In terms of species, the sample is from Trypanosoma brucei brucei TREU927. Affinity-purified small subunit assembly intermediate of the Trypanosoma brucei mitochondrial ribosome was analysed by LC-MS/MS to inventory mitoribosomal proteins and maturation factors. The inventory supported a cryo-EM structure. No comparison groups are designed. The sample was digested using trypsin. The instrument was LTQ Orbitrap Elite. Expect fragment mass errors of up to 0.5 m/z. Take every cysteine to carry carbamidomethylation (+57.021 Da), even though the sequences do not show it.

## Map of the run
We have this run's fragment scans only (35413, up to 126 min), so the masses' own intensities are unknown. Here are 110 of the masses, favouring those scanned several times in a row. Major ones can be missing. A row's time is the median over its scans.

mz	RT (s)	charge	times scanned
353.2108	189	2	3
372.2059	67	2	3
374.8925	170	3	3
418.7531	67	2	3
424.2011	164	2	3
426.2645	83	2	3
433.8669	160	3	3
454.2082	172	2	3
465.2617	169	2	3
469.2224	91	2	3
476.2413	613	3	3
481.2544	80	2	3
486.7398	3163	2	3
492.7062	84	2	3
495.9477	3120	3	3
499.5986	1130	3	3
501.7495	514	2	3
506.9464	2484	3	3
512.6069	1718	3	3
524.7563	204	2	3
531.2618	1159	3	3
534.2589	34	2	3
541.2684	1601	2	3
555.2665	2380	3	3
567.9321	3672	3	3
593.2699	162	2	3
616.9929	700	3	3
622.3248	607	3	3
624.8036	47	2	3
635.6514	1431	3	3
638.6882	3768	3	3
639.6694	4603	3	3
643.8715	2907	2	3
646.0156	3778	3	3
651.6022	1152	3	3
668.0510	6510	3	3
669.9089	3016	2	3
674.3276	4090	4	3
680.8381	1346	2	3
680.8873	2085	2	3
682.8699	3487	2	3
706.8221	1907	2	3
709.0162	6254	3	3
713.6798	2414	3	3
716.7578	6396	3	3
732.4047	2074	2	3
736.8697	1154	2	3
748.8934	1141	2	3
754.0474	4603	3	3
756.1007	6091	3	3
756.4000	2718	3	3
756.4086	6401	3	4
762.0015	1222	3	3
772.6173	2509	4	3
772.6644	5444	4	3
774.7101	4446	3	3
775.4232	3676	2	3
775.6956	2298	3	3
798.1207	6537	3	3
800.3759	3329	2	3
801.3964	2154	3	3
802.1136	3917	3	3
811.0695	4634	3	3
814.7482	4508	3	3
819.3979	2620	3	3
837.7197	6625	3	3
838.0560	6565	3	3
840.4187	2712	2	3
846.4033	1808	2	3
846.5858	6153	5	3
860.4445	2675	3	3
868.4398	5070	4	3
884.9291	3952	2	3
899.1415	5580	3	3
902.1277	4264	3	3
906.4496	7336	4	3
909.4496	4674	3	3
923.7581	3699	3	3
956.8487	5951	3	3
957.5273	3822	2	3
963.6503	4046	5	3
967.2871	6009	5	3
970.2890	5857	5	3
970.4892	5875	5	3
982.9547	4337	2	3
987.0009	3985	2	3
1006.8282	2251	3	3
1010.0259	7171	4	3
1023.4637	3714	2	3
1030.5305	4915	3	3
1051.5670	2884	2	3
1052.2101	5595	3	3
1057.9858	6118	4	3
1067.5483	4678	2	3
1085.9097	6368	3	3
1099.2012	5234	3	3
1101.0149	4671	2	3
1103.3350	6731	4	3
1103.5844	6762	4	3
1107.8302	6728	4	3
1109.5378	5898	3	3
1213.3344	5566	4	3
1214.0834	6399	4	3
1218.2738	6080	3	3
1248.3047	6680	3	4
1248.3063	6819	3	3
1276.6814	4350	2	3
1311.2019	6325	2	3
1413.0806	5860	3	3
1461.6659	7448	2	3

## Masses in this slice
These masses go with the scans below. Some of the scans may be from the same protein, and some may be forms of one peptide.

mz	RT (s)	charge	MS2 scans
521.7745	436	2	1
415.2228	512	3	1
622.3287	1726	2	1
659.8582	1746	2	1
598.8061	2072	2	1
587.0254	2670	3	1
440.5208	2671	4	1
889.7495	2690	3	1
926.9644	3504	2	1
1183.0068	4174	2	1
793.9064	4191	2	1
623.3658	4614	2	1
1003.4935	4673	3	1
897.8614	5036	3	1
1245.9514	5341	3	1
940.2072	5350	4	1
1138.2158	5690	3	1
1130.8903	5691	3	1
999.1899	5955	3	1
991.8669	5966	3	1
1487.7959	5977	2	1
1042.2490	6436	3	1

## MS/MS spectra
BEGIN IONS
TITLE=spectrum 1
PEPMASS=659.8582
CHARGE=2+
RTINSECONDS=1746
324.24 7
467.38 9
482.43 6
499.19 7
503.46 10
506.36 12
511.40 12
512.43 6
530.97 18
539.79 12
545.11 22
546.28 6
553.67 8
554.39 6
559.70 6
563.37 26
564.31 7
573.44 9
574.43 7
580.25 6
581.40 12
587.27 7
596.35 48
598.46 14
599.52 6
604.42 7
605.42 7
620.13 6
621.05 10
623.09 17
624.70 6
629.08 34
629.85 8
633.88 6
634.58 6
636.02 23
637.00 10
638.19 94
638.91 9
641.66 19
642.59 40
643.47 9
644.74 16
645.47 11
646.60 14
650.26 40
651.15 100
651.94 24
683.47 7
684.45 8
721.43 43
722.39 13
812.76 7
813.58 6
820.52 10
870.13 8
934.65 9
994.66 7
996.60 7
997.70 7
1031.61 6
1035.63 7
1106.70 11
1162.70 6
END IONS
Assignment: LVATNVASGPFSR
Certainty: 0.99
Alternatives: -
Protein: RNA pseudouridylate synthase protein, putative (Tb09.160.5220, Q38EM9)
Peak assignments:
p-H2O++ 651.15
y7 721.43
y6 650.26
y5 563.37
b6 598.46
y7 isotope 722.39
b6-NH3 581.40
y4 506.36
y11 1106.70
y8 820.52
y9 934.65
y10 1035.63
y5 isotope 564.31
b5-NH3 482.43
b6 isotope 599.52

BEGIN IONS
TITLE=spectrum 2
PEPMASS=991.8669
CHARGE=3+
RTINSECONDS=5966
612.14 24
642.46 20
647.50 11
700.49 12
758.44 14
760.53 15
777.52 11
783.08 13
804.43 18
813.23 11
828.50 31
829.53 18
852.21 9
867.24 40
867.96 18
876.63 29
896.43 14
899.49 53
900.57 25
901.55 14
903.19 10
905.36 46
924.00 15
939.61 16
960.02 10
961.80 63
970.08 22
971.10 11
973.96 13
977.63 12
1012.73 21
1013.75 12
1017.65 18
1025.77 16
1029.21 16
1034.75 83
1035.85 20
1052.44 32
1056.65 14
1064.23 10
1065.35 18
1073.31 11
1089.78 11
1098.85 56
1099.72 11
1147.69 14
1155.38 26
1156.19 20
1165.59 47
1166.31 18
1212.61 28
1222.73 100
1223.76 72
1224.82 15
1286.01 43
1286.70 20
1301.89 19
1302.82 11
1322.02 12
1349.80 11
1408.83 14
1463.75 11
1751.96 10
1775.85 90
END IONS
Assignment: none found

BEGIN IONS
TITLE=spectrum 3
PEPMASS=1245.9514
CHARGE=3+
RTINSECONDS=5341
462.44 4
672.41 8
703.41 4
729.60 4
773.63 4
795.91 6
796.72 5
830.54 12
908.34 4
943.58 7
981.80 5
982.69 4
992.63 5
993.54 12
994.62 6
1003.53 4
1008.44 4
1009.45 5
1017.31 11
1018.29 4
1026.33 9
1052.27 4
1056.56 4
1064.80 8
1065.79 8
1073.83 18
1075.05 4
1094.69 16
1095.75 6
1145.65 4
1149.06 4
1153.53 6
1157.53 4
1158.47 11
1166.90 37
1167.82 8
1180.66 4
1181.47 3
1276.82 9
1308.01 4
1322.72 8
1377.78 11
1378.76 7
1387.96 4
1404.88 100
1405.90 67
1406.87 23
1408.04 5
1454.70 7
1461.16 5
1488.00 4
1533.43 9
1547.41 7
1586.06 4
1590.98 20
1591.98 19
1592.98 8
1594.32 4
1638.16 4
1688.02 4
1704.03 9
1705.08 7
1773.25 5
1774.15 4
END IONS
Assignment: TPSSLSHNCFMDPLVQAFLWPNVTYGTPISSLR
Certainty: 0.90
Alternatives: -
Protein: Choline dehydrogenase, putative (Tb10.70.7840, Q38CJ1)
Peak assignments:
y13 1404.88
y13 isotope 1405.90
b20++ 1166.90
y14 1590.98
y14 isotope 1591.98
b19++ 1073.83
y10 1094.69
y8 830.54
y9 993.54
b12 1377.78
b18++ 1017.31
y15 1704.03
y6 672.41
b12 isotope 1378.76
b17++ 943.58
y15 isotope 1705.08
y9 isotope 994.62
y10 isotope 1095.75
y4 462.44
y7 773.63

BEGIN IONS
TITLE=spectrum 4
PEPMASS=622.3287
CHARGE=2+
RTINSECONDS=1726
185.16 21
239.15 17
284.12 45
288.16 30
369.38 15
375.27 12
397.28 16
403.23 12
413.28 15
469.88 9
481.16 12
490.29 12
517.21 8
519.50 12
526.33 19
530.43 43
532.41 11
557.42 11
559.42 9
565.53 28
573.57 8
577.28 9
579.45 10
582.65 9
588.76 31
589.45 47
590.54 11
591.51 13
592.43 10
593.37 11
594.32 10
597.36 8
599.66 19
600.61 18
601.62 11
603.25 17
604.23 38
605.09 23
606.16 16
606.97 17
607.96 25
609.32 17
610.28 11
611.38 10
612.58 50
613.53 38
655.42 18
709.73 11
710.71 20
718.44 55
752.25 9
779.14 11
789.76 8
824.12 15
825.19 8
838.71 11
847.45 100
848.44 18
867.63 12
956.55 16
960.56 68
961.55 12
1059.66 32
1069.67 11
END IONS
Assignment: IAVIEEGEDIR
Certainty: 0.99
Alternatives: -
Protein: Choline dehydrogenase, putative (Tb10.70.7840, Q38CJ1)
Peak assignments:
y7 847.45
y8 960.56
y6 718.44
y5 589.45
b3 284.12
y9++ 530.43
y9 1059.66
y2 288.16
b2 185.16
b5 526.33
b6 655.42
y7 isotope 848.44
b4 397.28
b9 956.55
a4 369.38
y8 isotope 961.55
y3 403.23
y5 isotope 590.54
y4 532.41
b10 1069.67

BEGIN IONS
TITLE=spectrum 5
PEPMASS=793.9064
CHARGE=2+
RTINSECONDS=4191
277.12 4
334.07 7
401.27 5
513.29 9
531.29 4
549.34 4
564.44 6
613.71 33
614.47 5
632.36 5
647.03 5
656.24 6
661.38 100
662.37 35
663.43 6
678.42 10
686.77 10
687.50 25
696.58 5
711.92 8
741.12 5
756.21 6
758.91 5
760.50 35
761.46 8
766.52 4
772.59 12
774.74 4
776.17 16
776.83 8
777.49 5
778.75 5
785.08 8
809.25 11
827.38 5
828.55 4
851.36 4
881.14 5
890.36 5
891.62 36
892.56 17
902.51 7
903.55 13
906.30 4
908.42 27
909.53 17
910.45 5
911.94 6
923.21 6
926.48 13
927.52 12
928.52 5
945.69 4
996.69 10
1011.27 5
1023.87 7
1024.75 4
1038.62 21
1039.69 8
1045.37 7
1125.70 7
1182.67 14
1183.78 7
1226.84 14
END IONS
Assignment: FEGAGSFMVPYLLR
Certainty: 0.99
Alternatives: -
Protein: RNA pseudouridylate synthase protein, putative (Tb09.160.5220, Q38EM9)
Peak assignments:
y5 661.38
y7 891.62
y5 isotope 662.37
y6 760.50
b9-H2O 908.42
y8 1038.62
y7 isotope 892.56
b9-H2O isotope 909.53
y10 1182.67
b9 926.48
b7-H2O 678.42
y8 isotope 1039.69
p-H2O++ 785.08
y6 isotope 761.46
b3 334.07
y10 isotope 1183.78
y9 1125.70
y4 564.44
y3 401.27
b8 827.38
b6-H2O 531.29
b6 549.34
b2 277.12

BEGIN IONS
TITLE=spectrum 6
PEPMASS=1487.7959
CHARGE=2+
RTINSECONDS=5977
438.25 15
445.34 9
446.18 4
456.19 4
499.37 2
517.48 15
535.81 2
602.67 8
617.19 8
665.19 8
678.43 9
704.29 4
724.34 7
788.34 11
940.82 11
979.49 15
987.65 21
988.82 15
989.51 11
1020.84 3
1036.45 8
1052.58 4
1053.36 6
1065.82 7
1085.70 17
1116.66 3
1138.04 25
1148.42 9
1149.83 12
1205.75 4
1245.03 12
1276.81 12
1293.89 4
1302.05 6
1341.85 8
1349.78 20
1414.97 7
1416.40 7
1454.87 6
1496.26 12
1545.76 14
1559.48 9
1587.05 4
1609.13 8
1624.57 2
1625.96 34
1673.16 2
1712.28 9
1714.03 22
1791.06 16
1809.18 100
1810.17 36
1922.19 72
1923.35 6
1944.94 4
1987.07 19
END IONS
Assignment: NVYACDESILPSPLLGGSLPFILALGEK with an M+1 precursor
Certainty: 0.90
Alternatives: -
Protein: Choline dehydrogenase, putative (Tb10.70.7840, Q38CJ1)
Peak assignments:
y18 1809.18
y19 1922.19
y18 isotope 1810.17
y9 987.65
b12 1349.78
b19 1987.07
y18-H2O 1791.06
y5 517.48
y9 isotope 988.82
y12 1245.03
b10-NH3 1148.42
y17 1712.28
y14 1414.97
y13 1302.05
y19 isotope 1923.35
b9 1052.58
y5-H2O 499.37

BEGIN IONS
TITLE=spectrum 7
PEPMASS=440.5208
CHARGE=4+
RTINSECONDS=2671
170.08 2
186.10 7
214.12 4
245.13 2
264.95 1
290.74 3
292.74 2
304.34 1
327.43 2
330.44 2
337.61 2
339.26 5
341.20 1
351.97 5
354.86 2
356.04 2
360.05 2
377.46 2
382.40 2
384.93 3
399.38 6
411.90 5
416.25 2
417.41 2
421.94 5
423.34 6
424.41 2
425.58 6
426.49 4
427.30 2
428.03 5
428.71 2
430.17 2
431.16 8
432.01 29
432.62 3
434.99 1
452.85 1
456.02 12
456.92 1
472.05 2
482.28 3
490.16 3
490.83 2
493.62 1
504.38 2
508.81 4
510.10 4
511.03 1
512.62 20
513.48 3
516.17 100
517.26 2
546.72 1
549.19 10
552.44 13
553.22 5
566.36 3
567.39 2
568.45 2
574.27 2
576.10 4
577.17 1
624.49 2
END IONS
Assignment: NVTHGVQIIAQLLKPK
Certainty: 0.80
Alternatives: -
Protein: Choline dehydrogenase, putative (Tb10.70.7840, Q38CJ1), if the peptide is right
Peak assignments:
y14+++ 516.17
y9++ 512.62
y8++ 456.02
y15+++ 549.19
a2 186.10
b2 214.12

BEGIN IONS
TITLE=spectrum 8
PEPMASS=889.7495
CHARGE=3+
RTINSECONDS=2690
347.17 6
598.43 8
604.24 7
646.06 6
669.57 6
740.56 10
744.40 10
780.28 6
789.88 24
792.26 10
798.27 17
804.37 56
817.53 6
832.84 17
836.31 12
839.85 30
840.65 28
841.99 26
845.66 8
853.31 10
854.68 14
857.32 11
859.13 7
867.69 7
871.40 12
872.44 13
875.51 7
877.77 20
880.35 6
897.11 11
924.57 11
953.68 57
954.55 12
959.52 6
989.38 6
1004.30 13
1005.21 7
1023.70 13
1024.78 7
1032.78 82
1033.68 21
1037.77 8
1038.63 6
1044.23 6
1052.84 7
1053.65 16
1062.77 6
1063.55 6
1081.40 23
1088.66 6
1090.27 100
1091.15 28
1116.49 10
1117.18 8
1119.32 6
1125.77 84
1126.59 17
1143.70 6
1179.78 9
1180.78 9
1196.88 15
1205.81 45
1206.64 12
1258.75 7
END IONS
Assignment: GSICADGTINPQYFSHTDDAAVLSK
Certainty: 0.90
Alternatives: -
Protein: Choline dehydrogenase, putative (Tb10.70.7840, Q38CJ1)
Peak assignments:
y20++ 1090.27
y21++ 1125.77
y19++ 1032.78
y17++ 953.68
y22+++ 804.37
y22++ 1205.81
y15++ 839.85
y23+++ 841.99
y19-H2O++ 1023.70
y18++ 1004.30
y16++ 897.11
b9-H2O 857.32
b8-H2O 744.40
y16+++ 598.43
b9 875.51
b6 604.24
b10 989.38
y3 347.17
y12++ 646.06
y11 1143.70

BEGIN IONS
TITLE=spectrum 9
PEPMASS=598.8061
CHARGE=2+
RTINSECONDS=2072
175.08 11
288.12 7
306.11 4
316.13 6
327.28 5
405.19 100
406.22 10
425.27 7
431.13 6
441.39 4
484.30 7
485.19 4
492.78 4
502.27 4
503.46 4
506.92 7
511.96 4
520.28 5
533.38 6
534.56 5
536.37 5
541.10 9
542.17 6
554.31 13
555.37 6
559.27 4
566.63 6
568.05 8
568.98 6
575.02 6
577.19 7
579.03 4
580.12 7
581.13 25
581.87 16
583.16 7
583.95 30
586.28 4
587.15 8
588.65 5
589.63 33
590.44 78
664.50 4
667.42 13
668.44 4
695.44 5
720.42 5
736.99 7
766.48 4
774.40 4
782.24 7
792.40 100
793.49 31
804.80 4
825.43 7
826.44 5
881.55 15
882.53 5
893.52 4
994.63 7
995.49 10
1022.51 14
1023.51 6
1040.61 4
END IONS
Assignment: WEDVLEHIR
Certainty: 0.99
Alternatives: -
Protein: RNA pseudouridylate synthase protein, putative (Tb09.160.5220, Q38EM9)
Peak assignments:
p-H2O++ 589.63
y7 881.55
b8 1022.51
y4 554.31
y5 667.42
y1 175.08
y3 425.27
b2 316.13
b8 isotope 1023.51
b3 431.13
y4 isotope 555.37
y7 isotope 882.53
y4-H2O 536.37
y5 isotope 668.44
y6 766.48
a4 502.27

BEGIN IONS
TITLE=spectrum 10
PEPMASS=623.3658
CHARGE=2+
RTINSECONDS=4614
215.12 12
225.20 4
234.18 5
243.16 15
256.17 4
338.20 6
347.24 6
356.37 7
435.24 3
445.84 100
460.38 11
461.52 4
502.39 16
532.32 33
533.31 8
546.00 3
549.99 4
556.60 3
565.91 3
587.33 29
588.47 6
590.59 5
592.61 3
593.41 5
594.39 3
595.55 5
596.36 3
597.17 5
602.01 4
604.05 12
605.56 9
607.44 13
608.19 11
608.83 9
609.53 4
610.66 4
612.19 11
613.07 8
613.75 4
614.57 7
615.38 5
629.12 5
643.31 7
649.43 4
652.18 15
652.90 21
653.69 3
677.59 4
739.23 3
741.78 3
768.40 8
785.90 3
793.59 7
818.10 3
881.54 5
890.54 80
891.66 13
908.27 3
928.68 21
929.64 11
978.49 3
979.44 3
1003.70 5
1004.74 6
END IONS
Assignment: ELLPWFLLSK
Certainty: 0.99
Alternatives: -
Protein: RNA pseudouridylate synthase protein, putative (Tb09.160.5220, Q38EM9)
Peak assignments:
y7++ 445.84
y7 890.54
y8++ 502.39
b2 243.16
y5 607.44
y7 isotope 891.66
a2 215.12
y4 460.38
b6-H2O 768.40
y6 793.59
b3 356.37
y3 347.24
b3-H2O 338.20
y2 234.18
y8 1003.70
b7-H2O 881.54
b2-H2O 225.20
y4 isotope 461.52
b4-H2O 435.24

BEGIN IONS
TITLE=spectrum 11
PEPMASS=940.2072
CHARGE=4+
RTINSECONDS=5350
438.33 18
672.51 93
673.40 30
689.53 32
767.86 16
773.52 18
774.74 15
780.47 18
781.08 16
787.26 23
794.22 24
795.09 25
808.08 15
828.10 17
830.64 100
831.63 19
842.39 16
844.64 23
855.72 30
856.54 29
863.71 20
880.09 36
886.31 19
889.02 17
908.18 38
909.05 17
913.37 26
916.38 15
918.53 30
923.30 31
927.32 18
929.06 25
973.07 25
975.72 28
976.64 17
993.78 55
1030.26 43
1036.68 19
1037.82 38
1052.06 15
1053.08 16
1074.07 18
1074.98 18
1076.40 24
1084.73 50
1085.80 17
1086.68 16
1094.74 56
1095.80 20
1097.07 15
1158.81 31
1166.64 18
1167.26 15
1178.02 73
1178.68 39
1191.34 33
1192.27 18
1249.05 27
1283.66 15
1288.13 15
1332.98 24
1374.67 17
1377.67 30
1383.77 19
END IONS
Assignment: unidentified

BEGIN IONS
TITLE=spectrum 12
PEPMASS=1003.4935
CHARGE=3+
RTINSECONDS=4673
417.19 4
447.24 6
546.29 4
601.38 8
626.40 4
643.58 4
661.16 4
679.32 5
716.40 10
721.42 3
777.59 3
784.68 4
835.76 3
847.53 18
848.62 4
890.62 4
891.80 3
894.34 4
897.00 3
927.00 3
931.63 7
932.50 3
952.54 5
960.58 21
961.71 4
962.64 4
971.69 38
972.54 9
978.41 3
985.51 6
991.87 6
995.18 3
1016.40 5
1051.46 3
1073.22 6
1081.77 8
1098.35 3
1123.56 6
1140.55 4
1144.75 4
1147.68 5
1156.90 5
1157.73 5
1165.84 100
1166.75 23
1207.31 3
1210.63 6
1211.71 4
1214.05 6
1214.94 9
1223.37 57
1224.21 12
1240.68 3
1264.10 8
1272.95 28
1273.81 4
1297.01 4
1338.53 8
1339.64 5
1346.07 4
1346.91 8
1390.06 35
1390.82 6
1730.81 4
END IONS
Assignment: TESFVDPNTGVAHTTLQSYLMDAIELR
Certainty: 0.99
Alternatives: -
Protein: Choline dehydrogenase, putative (Tb10.70.7840, Q38CJ1)
Peak assignments:
y21++ 1165.84
y22++ 1223.37
y25++ 1390.06
y23++ 1272.95
y8 960.58
y7 847.53
y6 716.40
y22-NH3++ 1214.94
y23-NH3++ or y23-H2O++ 1264.10
y5 601.38
b20++ 1081.77
y16++ 931.63
y10 1210.63
y9 1123.56
b4-H2O 447.24
b6 679.32
y7 isotope 848.62
y10 isotope 1211.71
y3 417.19
b5-H2O 546.29
y8 isotope 961.71

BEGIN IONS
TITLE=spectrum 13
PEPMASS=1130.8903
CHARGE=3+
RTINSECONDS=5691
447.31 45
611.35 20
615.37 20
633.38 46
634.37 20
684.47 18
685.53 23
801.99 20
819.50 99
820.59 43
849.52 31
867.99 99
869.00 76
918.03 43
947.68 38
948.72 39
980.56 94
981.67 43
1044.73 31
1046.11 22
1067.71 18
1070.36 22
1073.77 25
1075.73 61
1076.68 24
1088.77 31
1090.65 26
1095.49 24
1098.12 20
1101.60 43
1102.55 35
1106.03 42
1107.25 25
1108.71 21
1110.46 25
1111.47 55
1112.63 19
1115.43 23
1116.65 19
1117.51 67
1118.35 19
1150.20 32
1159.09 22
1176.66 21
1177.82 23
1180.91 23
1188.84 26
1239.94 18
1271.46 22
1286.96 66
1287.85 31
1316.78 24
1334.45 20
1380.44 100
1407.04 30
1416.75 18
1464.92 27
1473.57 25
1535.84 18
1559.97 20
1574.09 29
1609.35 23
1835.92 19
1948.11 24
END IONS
Assignment: VQGPNPQQMPVTEEQAVIQQLQQWWNSAR
Certainty: 0.90
Alternatives: -
Protein: RNA pseudouridylate synthase protein, putative (Tb09.160.5220, Q38EM9)
Peak assignments:
b16++ 867.99
y6 819.50
b9 980.56
b23++ 1286.96
y8 1075.73
y5 633.38
y4 447.31
y6 isotope 820.59
b9 isotope 981.67
y7 947.68
b8 849.52
y9 1188.84
y8 isotope 1076.68
y10 1316.78
b11 1176.66
y5-H2O 615.37
y5 isotope 634.37
b14 1535.84

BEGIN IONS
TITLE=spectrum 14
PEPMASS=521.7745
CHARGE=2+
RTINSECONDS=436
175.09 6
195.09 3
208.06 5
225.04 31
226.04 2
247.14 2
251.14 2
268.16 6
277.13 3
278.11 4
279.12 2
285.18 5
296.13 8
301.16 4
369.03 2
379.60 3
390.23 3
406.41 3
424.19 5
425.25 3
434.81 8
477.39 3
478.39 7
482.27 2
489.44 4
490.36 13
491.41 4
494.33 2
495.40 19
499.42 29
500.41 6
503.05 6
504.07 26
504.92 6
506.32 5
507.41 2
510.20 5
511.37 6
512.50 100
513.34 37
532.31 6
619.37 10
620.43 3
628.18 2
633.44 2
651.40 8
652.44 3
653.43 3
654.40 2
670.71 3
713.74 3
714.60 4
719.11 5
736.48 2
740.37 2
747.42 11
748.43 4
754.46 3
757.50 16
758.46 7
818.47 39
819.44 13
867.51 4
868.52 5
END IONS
Assignment: SHAQSPLFR
Certainty: 0.99
Alternatives: -
Protein: Choline dehydrogenase, putative (Tb10.70.7840, Q38CJ1)
Peak assignments:
p-H2O++ 512.50
y7 818.47
b2 225.04
y7 isotope 819.44
y6 747.42
y5 619.37
b3 296.13
y1 175.09
b5 511.37
a3 268.16
y4 532.31
b4 424.19
b8 868.52
b3-H2O 278.11
y6 isotope 748.43
y5 isotope 620.43

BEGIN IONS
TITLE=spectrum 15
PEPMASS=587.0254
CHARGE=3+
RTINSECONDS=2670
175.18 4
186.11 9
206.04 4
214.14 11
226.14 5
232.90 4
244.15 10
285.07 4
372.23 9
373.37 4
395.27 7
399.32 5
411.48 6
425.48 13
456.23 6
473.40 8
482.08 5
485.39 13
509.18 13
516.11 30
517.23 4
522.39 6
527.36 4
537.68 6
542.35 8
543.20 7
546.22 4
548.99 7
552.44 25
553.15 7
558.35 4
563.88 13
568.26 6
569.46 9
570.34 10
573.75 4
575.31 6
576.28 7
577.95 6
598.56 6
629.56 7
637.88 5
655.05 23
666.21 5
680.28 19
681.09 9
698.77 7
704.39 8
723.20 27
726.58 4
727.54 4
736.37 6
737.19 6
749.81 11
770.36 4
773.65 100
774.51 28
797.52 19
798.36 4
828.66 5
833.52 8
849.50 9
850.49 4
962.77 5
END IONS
Assignment: NVTHGVQIIAQLLKPK
Certainty: 0.99
Alternatives: -
Protein: Choline dehydrogenase, putative (Tb10.70.7840, Q38CJ1)
Peak assignments:
y14++ 773.65
y14+++ 516.11
y13++ 723.20
y7 797.52
b5 509.18
y4 485.39
b8++ 425.48
b2 214.14
y2 244.15
a2 186.11
b8 849.50
y3 372.23
y5 598.56
b7 736.37
b12++ 637.88
y2-H2O 226.14
y7 isotope 798.36
y6 726.58
b8 isotope 850.49

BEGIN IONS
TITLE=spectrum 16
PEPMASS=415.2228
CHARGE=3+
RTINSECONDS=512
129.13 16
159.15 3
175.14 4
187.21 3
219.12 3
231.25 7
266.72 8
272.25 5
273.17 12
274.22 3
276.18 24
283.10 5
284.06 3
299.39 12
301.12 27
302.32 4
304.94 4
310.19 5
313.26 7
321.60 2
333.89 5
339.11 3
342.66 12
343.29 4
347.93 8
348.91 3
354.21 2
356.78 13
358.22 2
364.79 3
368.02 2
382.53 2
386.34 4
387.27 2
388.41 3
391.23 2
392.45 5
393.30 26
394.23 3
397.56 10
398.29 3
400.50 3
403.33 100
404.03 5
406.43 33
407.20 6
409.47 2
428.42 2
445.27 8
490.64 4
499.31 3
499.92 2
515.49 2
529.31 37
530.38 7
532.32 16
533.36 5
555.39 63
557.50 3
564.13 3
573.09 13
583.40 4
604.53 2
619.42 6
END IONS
The same neutral mass as scan 4, at another charge, but 20 min earlier. The peaks in common include that scan's b4, y3 and y4.
Assignment: IAVIEEGEDIR
Certainty: 0.80
Alternatives: -
Protein: Choline dehydrogenase, putative (Tb10.70.7840, Q38CJ1), if the peptide is right
Peak assignments:
y3 403.33
y4 532.32
b7++ 356.78
b4 397.56
y4++ 266.72
y4 isotope 533.36
y1 175.14

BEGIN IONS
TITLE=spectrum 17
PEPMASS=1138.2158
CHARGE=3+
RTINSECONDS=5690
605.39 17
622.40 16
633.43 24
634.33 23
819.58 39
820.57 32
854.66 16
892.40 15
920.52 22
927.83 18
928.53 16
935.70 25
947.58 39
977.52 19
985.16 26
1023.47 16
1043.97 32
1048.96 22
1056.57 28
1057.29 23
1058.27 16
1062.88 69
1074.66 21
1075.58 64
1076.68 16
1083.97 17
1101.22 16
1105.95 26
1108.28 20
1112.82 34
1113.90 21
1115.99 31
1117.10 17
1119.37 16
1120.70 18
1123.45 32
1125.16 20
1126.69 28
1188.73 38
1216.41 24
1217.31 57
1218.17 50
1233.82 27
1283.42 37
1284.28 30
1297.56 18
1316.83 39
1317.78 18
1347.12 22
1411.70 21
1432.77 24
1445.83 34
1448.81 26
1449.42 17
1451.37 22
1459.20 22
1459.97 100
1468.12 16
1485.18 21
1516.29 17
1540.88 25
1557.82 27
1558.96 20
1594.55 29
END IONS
Assignment: VQGPNPQQMPVTEEQAVIQQLQQWWNSAR, carrying a sodium ion in place of a proton (+21.982 Da) at an undetermined site
Certainty: 0.40
Alternatives: -
Protein: RNA pseudouridylate synthase protein, putative (Tb09.160.5220, Q38EM9), if the peptide is right
Peak assignments:
y8 1075.58
y20++ 1217.31
y7 947.58
y6 819.58
y10 1316.83
y9 1188.73
b22++ 1233.82
b14 or y12 1557.82
b18++ 985.16
b26++ or y12-NH3 1540.88
y5 633.43
y24++ 1459.20
b13-NH3 1411.70
y10 isotope 1317.78
y25++ 1516.29
b17++ or y15++ 928.53
y8 isotope 1076.68
y18++ 1119.37

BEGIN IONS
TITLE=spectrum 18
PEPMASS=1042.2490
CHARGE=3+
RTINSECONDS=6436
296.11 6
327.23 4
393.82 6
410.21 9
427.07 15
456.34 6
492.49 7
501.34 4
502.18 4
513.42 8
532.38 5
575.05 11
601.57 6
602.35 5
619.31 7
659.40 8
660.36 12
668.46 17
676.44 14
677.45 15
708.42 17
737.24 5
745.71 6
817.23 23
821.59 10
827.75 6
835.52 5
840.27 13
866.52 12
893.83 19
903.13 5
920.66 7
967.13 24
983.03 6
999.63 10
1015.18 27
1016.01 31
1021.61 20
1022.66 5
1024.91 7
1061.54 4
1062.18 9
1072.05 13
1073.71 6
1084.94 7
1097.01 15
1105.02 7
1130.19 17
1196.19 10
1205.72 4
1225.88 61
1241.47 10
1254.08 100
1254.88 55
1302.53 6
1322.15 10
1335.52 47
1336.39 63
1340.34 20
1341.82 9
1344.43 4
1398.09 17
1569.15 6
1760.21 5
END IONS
Assignment: EVNLYGPPLLSPEAAAALLTAIVIPHIGER
Certainty: 0.90
Alternatives: -
Protein: RNA pseudouridylate synthase protein, putative (Tb09.160.5220, Q38EM9)
Peak assignments:
y25++ 1254.08
y26++ 1335.52
y20++ 1015.18
y24+++ 817.23
y6 708.42
y20+++ 677.45
b6 676.44
y21++ 1072.05
y12++ 660.36
y7 821.59
y29+++ 999.63
b6-NH3 659.40
b5 619.31
y8 920.66
y11 1205.72

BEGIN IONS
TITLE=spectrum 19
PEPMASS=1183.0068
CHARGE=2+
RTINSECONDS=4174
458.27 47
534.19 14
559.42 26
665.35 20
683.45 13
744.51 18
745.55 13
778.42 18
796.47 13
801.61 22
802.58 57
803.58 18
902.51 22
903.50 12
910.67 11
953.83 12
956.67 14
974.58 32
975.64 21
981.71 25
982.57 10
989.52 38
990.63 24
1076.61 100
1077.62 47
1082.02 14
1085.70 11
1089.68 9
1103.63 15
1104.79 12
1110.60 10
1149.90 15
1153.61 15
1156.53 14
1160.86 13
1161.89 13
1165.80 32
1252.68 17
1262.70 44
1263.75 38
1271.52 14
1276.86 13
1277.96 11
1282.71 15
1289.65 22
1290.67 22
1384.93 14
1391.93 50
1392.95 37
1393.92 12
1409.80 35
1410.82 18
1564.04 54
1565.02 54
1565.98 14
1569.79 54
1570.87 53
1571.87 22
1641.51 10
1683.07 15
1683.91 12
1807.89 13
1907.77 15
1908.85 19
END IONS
Assignment: SAYDDMICFWSSTGGQTPDVK
Certainty: 0.99
Alternatives: -
Protein: Choline dehydrogenase, putative (Tb10.70.7840, Q38CJ1)
Peak assignments:
y11 1076.61
y14 1569.79
y14 isotope 1570.87
y11 isotope 1077.62
y4 458.27
y12 1262.70
y10 989.52
y12 isotope 1263.75
y13 1409.80
y5 559.42
y10 isotope 990.63
b10 1289.65
b10 isotope 1290.67
y8 801.61
y9 902.51
b6-H2O 665.35
b17 isotope 1908.85
y7 744.51
b7-H2O 778.42
y13 isotope 1410.82
b9 1103.63
b17 1907.77
b5-H2O 534.19
b10-H2O 1271.52
b6 683.45
b7 796.47
b9 isotope 1104.79
y9 isotope 903.50

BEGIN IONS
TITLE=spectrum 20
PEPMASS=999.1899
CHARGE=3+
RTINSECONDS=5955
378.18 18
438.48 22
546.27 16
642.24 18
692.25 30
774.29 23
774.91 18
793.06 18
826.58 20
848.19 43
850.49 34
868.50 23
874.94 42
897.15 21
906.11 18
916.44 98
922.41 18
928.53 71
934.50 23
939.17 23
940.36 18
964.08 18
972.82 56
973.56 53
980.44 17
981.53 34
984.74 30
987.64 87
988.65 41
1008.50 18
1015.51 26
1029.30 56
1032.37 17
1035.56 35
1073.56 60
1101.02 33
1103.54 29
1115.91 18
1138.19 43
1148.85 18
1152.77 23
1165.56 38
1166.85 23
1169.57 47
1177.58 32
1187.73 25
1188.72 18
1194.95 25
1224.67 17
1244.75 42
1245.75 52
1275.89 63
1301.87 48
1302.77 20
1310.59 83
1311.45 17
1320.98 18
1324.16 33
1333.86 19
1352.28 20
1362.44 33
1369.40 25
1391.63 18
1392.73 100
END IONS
Assignment: no confident match

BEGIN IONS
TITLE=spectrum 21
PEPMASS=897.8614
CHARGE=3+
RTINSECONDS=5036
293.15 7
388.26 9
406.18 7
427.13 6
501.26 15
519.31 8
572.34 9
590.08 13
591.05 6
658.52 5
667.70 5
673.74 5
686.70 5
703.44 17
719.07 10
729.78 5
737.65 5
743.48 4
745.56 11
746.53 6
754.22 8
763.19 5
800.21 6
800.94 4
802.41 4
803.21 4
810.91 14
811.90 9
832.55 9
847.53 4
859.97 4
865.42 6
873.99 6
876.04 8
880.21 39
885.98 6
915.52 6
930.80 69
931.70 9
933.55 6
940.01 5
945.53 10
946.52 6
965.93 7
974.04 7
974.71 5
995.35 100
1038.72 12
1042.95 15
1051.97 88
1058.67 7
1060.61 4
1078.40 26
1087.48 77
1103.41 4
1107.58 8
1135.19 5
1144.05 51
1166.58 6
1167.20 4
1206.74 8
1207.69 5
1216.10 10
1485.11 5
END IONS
Assignment: EYLLALETPLETVLLQKPPVVGLR
Certainty: 0.90
Alternatives: -
Protein: RNA pseudouridylate synthase protein, putative (Tb09.160.5220, Q38EM9)
Peak assignments:
y18++ 995.35
y19++ 1051.97
y20++ 1087.48
y17++ 930.80
y21++ 1144.05
y16++ 880.21
y20-H2O++ 1078.40
b6 703.44
b4-H2O 501.26
y19-H2O++ 1042.95
b5-H2O or b10++ 572.34
b3-H2O 388.26
b7 832.55
b4 519.31
b2 293.15
b3 406.18
b8 933.55
b8-H2O 915.52
y8 865.42
y7 737.65
y8-H2O 847.53

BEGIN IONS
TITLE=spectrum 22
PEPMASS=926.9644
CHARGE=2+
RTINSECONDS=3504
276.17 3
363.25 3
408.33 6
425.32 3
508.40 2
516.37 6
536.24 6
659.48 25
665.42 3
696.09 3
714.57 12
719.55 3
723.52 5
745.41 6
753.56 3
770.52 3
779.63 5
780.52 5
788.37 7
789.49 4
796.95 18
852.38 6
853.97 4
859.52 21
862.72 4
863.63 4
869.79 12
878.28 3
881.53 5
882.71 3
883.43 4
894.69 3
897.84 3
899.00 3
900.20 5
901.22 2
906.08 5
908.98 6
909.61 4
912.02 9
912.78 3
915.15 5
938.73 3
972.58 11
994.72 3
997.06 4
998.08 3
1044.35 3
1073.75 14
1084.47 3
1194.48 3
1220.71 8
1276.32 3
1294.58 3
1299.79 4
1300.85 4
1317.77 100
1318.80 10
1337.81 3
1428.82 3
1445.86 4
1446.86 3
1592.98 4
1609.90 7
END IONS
Assignment: FIFQPFTLNNDGSQPK
Certainty: 0.99
Alternatives: -
Protein: Choline dehydrogenase, putative (Tb10.70.7840, Q38CJ1)
Peak assignments:
y12 1317.77
y12++ 659.48
y8 859.52
y14++ 796.95
y10 1073.75
y13-H2O++ 714.57
y9 972.58
y12 isotope 1318.80
y11 1220.71
b14 1609.90
b4 536.24
y7 745.41
b3 408.33
y5 516.37
y13++ 723.52
b6 780.52
b7 881.53
y12-H2O 1299.79
y13 1445.86
b7-H2O 863.63
b8 994.72
b7 isotope 882.71
y13 isotope 1446.86
b11 1337.81
y13-NH3 1428.82
a4 508.40

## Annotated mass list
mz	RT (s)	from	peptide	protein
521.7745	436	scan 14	SHAQSPLFR	Choline dehydrogenase, putative (Q38CJ1)
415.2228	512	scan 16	IAVIEEGEDIR (uncertain)	Choline dehydrogenase, putative (Q38CJ1), if the peptide is right
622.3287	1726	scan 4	IAVIEEGEDIR	Choline dehydrogenase, putative (Q38CJ1)
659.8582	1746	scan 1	LVATNVASGPFSR	RNA pseudouridylate synthase protein, putative (Q38EM9)
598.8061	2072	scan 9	WEDVLEHIR	RNA pseudouridylate synthase protein, putative (Q38EM9)
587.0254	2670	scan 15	NVTHGVQIIAQLLKPK	Choline dehydrogenase, putative (Q38CJ1)
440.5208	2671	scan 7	NVTHGVQIIAQLLKPK (uncertain)	Choline dehydrogenase, putative (Q38CJ1), if the peptide is right
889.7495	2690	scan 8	GSICADGTINPQYFSHTDDAAVLSK	Choline dehydrogenase, putative (Q38CJ1)
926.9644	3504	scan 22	FIFQPFTLNNDGSQPK	Choline dehydrogenase, putative (Q38CJ1)
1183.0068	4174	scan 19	SAYDDMICFWSSTGGQTPDVK	Choline dehydrogenase, putative (Q38CJ1)
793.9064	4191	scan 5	FEGAGSFMVPYLLR	RNA pseudouridylate synthase protein, putative (Q38EM9)
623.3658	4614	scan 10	ELLPWFLLSK	RNA pseudouridylate synthase protein, putative (Q38EM9)
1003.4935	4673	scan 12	TESFVDPNTGVAHTTLQSYLMDAIELR	Choline dehydrogenase, putative (Q38CJ1)
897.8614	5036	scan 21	EYLLALETPLETVLLQKPPVVGLR	RNA pseudouridylate synthase protein, putative (Q38EM9)
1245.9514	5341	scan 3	TPSSLSHNCFMDPLVQAFLWPNVTYGTPISSLR	Choline dehydrogenase, putative (Q38CJ1)
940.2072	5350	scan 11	unknown	-
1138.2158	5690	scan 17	VQGPNPQQMPVTEEQAVIQQLQQWWNSAR + a sodium ion in place of a proton (+21.982 Da) (site open) (only a guess)	RNA pseudouridylate synthase protein, putative (Q38EM9), if the peptide is right
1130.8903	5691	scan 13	VQGPNPQQMPVTEEQAVIQQLQQWWNSAR	RNA pseudouridylate synthase protein, putative (Q38EM9)
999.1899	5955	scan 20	unknown	-
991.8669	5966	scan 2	unknown	-
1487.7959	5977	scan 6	NVYACDESILPSPLLGGSLPFILALGEK with an M+1 precursor	Choline dehydrogenase, putative (Q38CJ1)
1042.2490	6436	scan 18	EVNLYGPPLLSPEAAAALLTAIVIPHIGER	RNA pseudouridylate synthase protein, putative (Q38EM9)

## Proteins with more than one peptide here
- Scans 1, 5, 9, 10, 13, 18 and 21: 7 peptides of RNA pseudouridylate synthase protein, putative (Tb09.160.5220, Q38EM9). These scans cover residues 321-349, 404-425, 518-541, 610-623, 628-637 and 808-837 of its 1279 residues. Scan 17 may belong here too.
- Scans 3, 4, 6, 8, 12, 14, 15, 19 and 22: 9 peptides of Choline dehydrogenase, putative (Tb10.70.7840, Q38CJ1). These scans cover residues 35-45, 156-164, 194-220, 305-390, 393-417 and 469-496 of its 525 residues. Scans 7 and 16 may belong here too.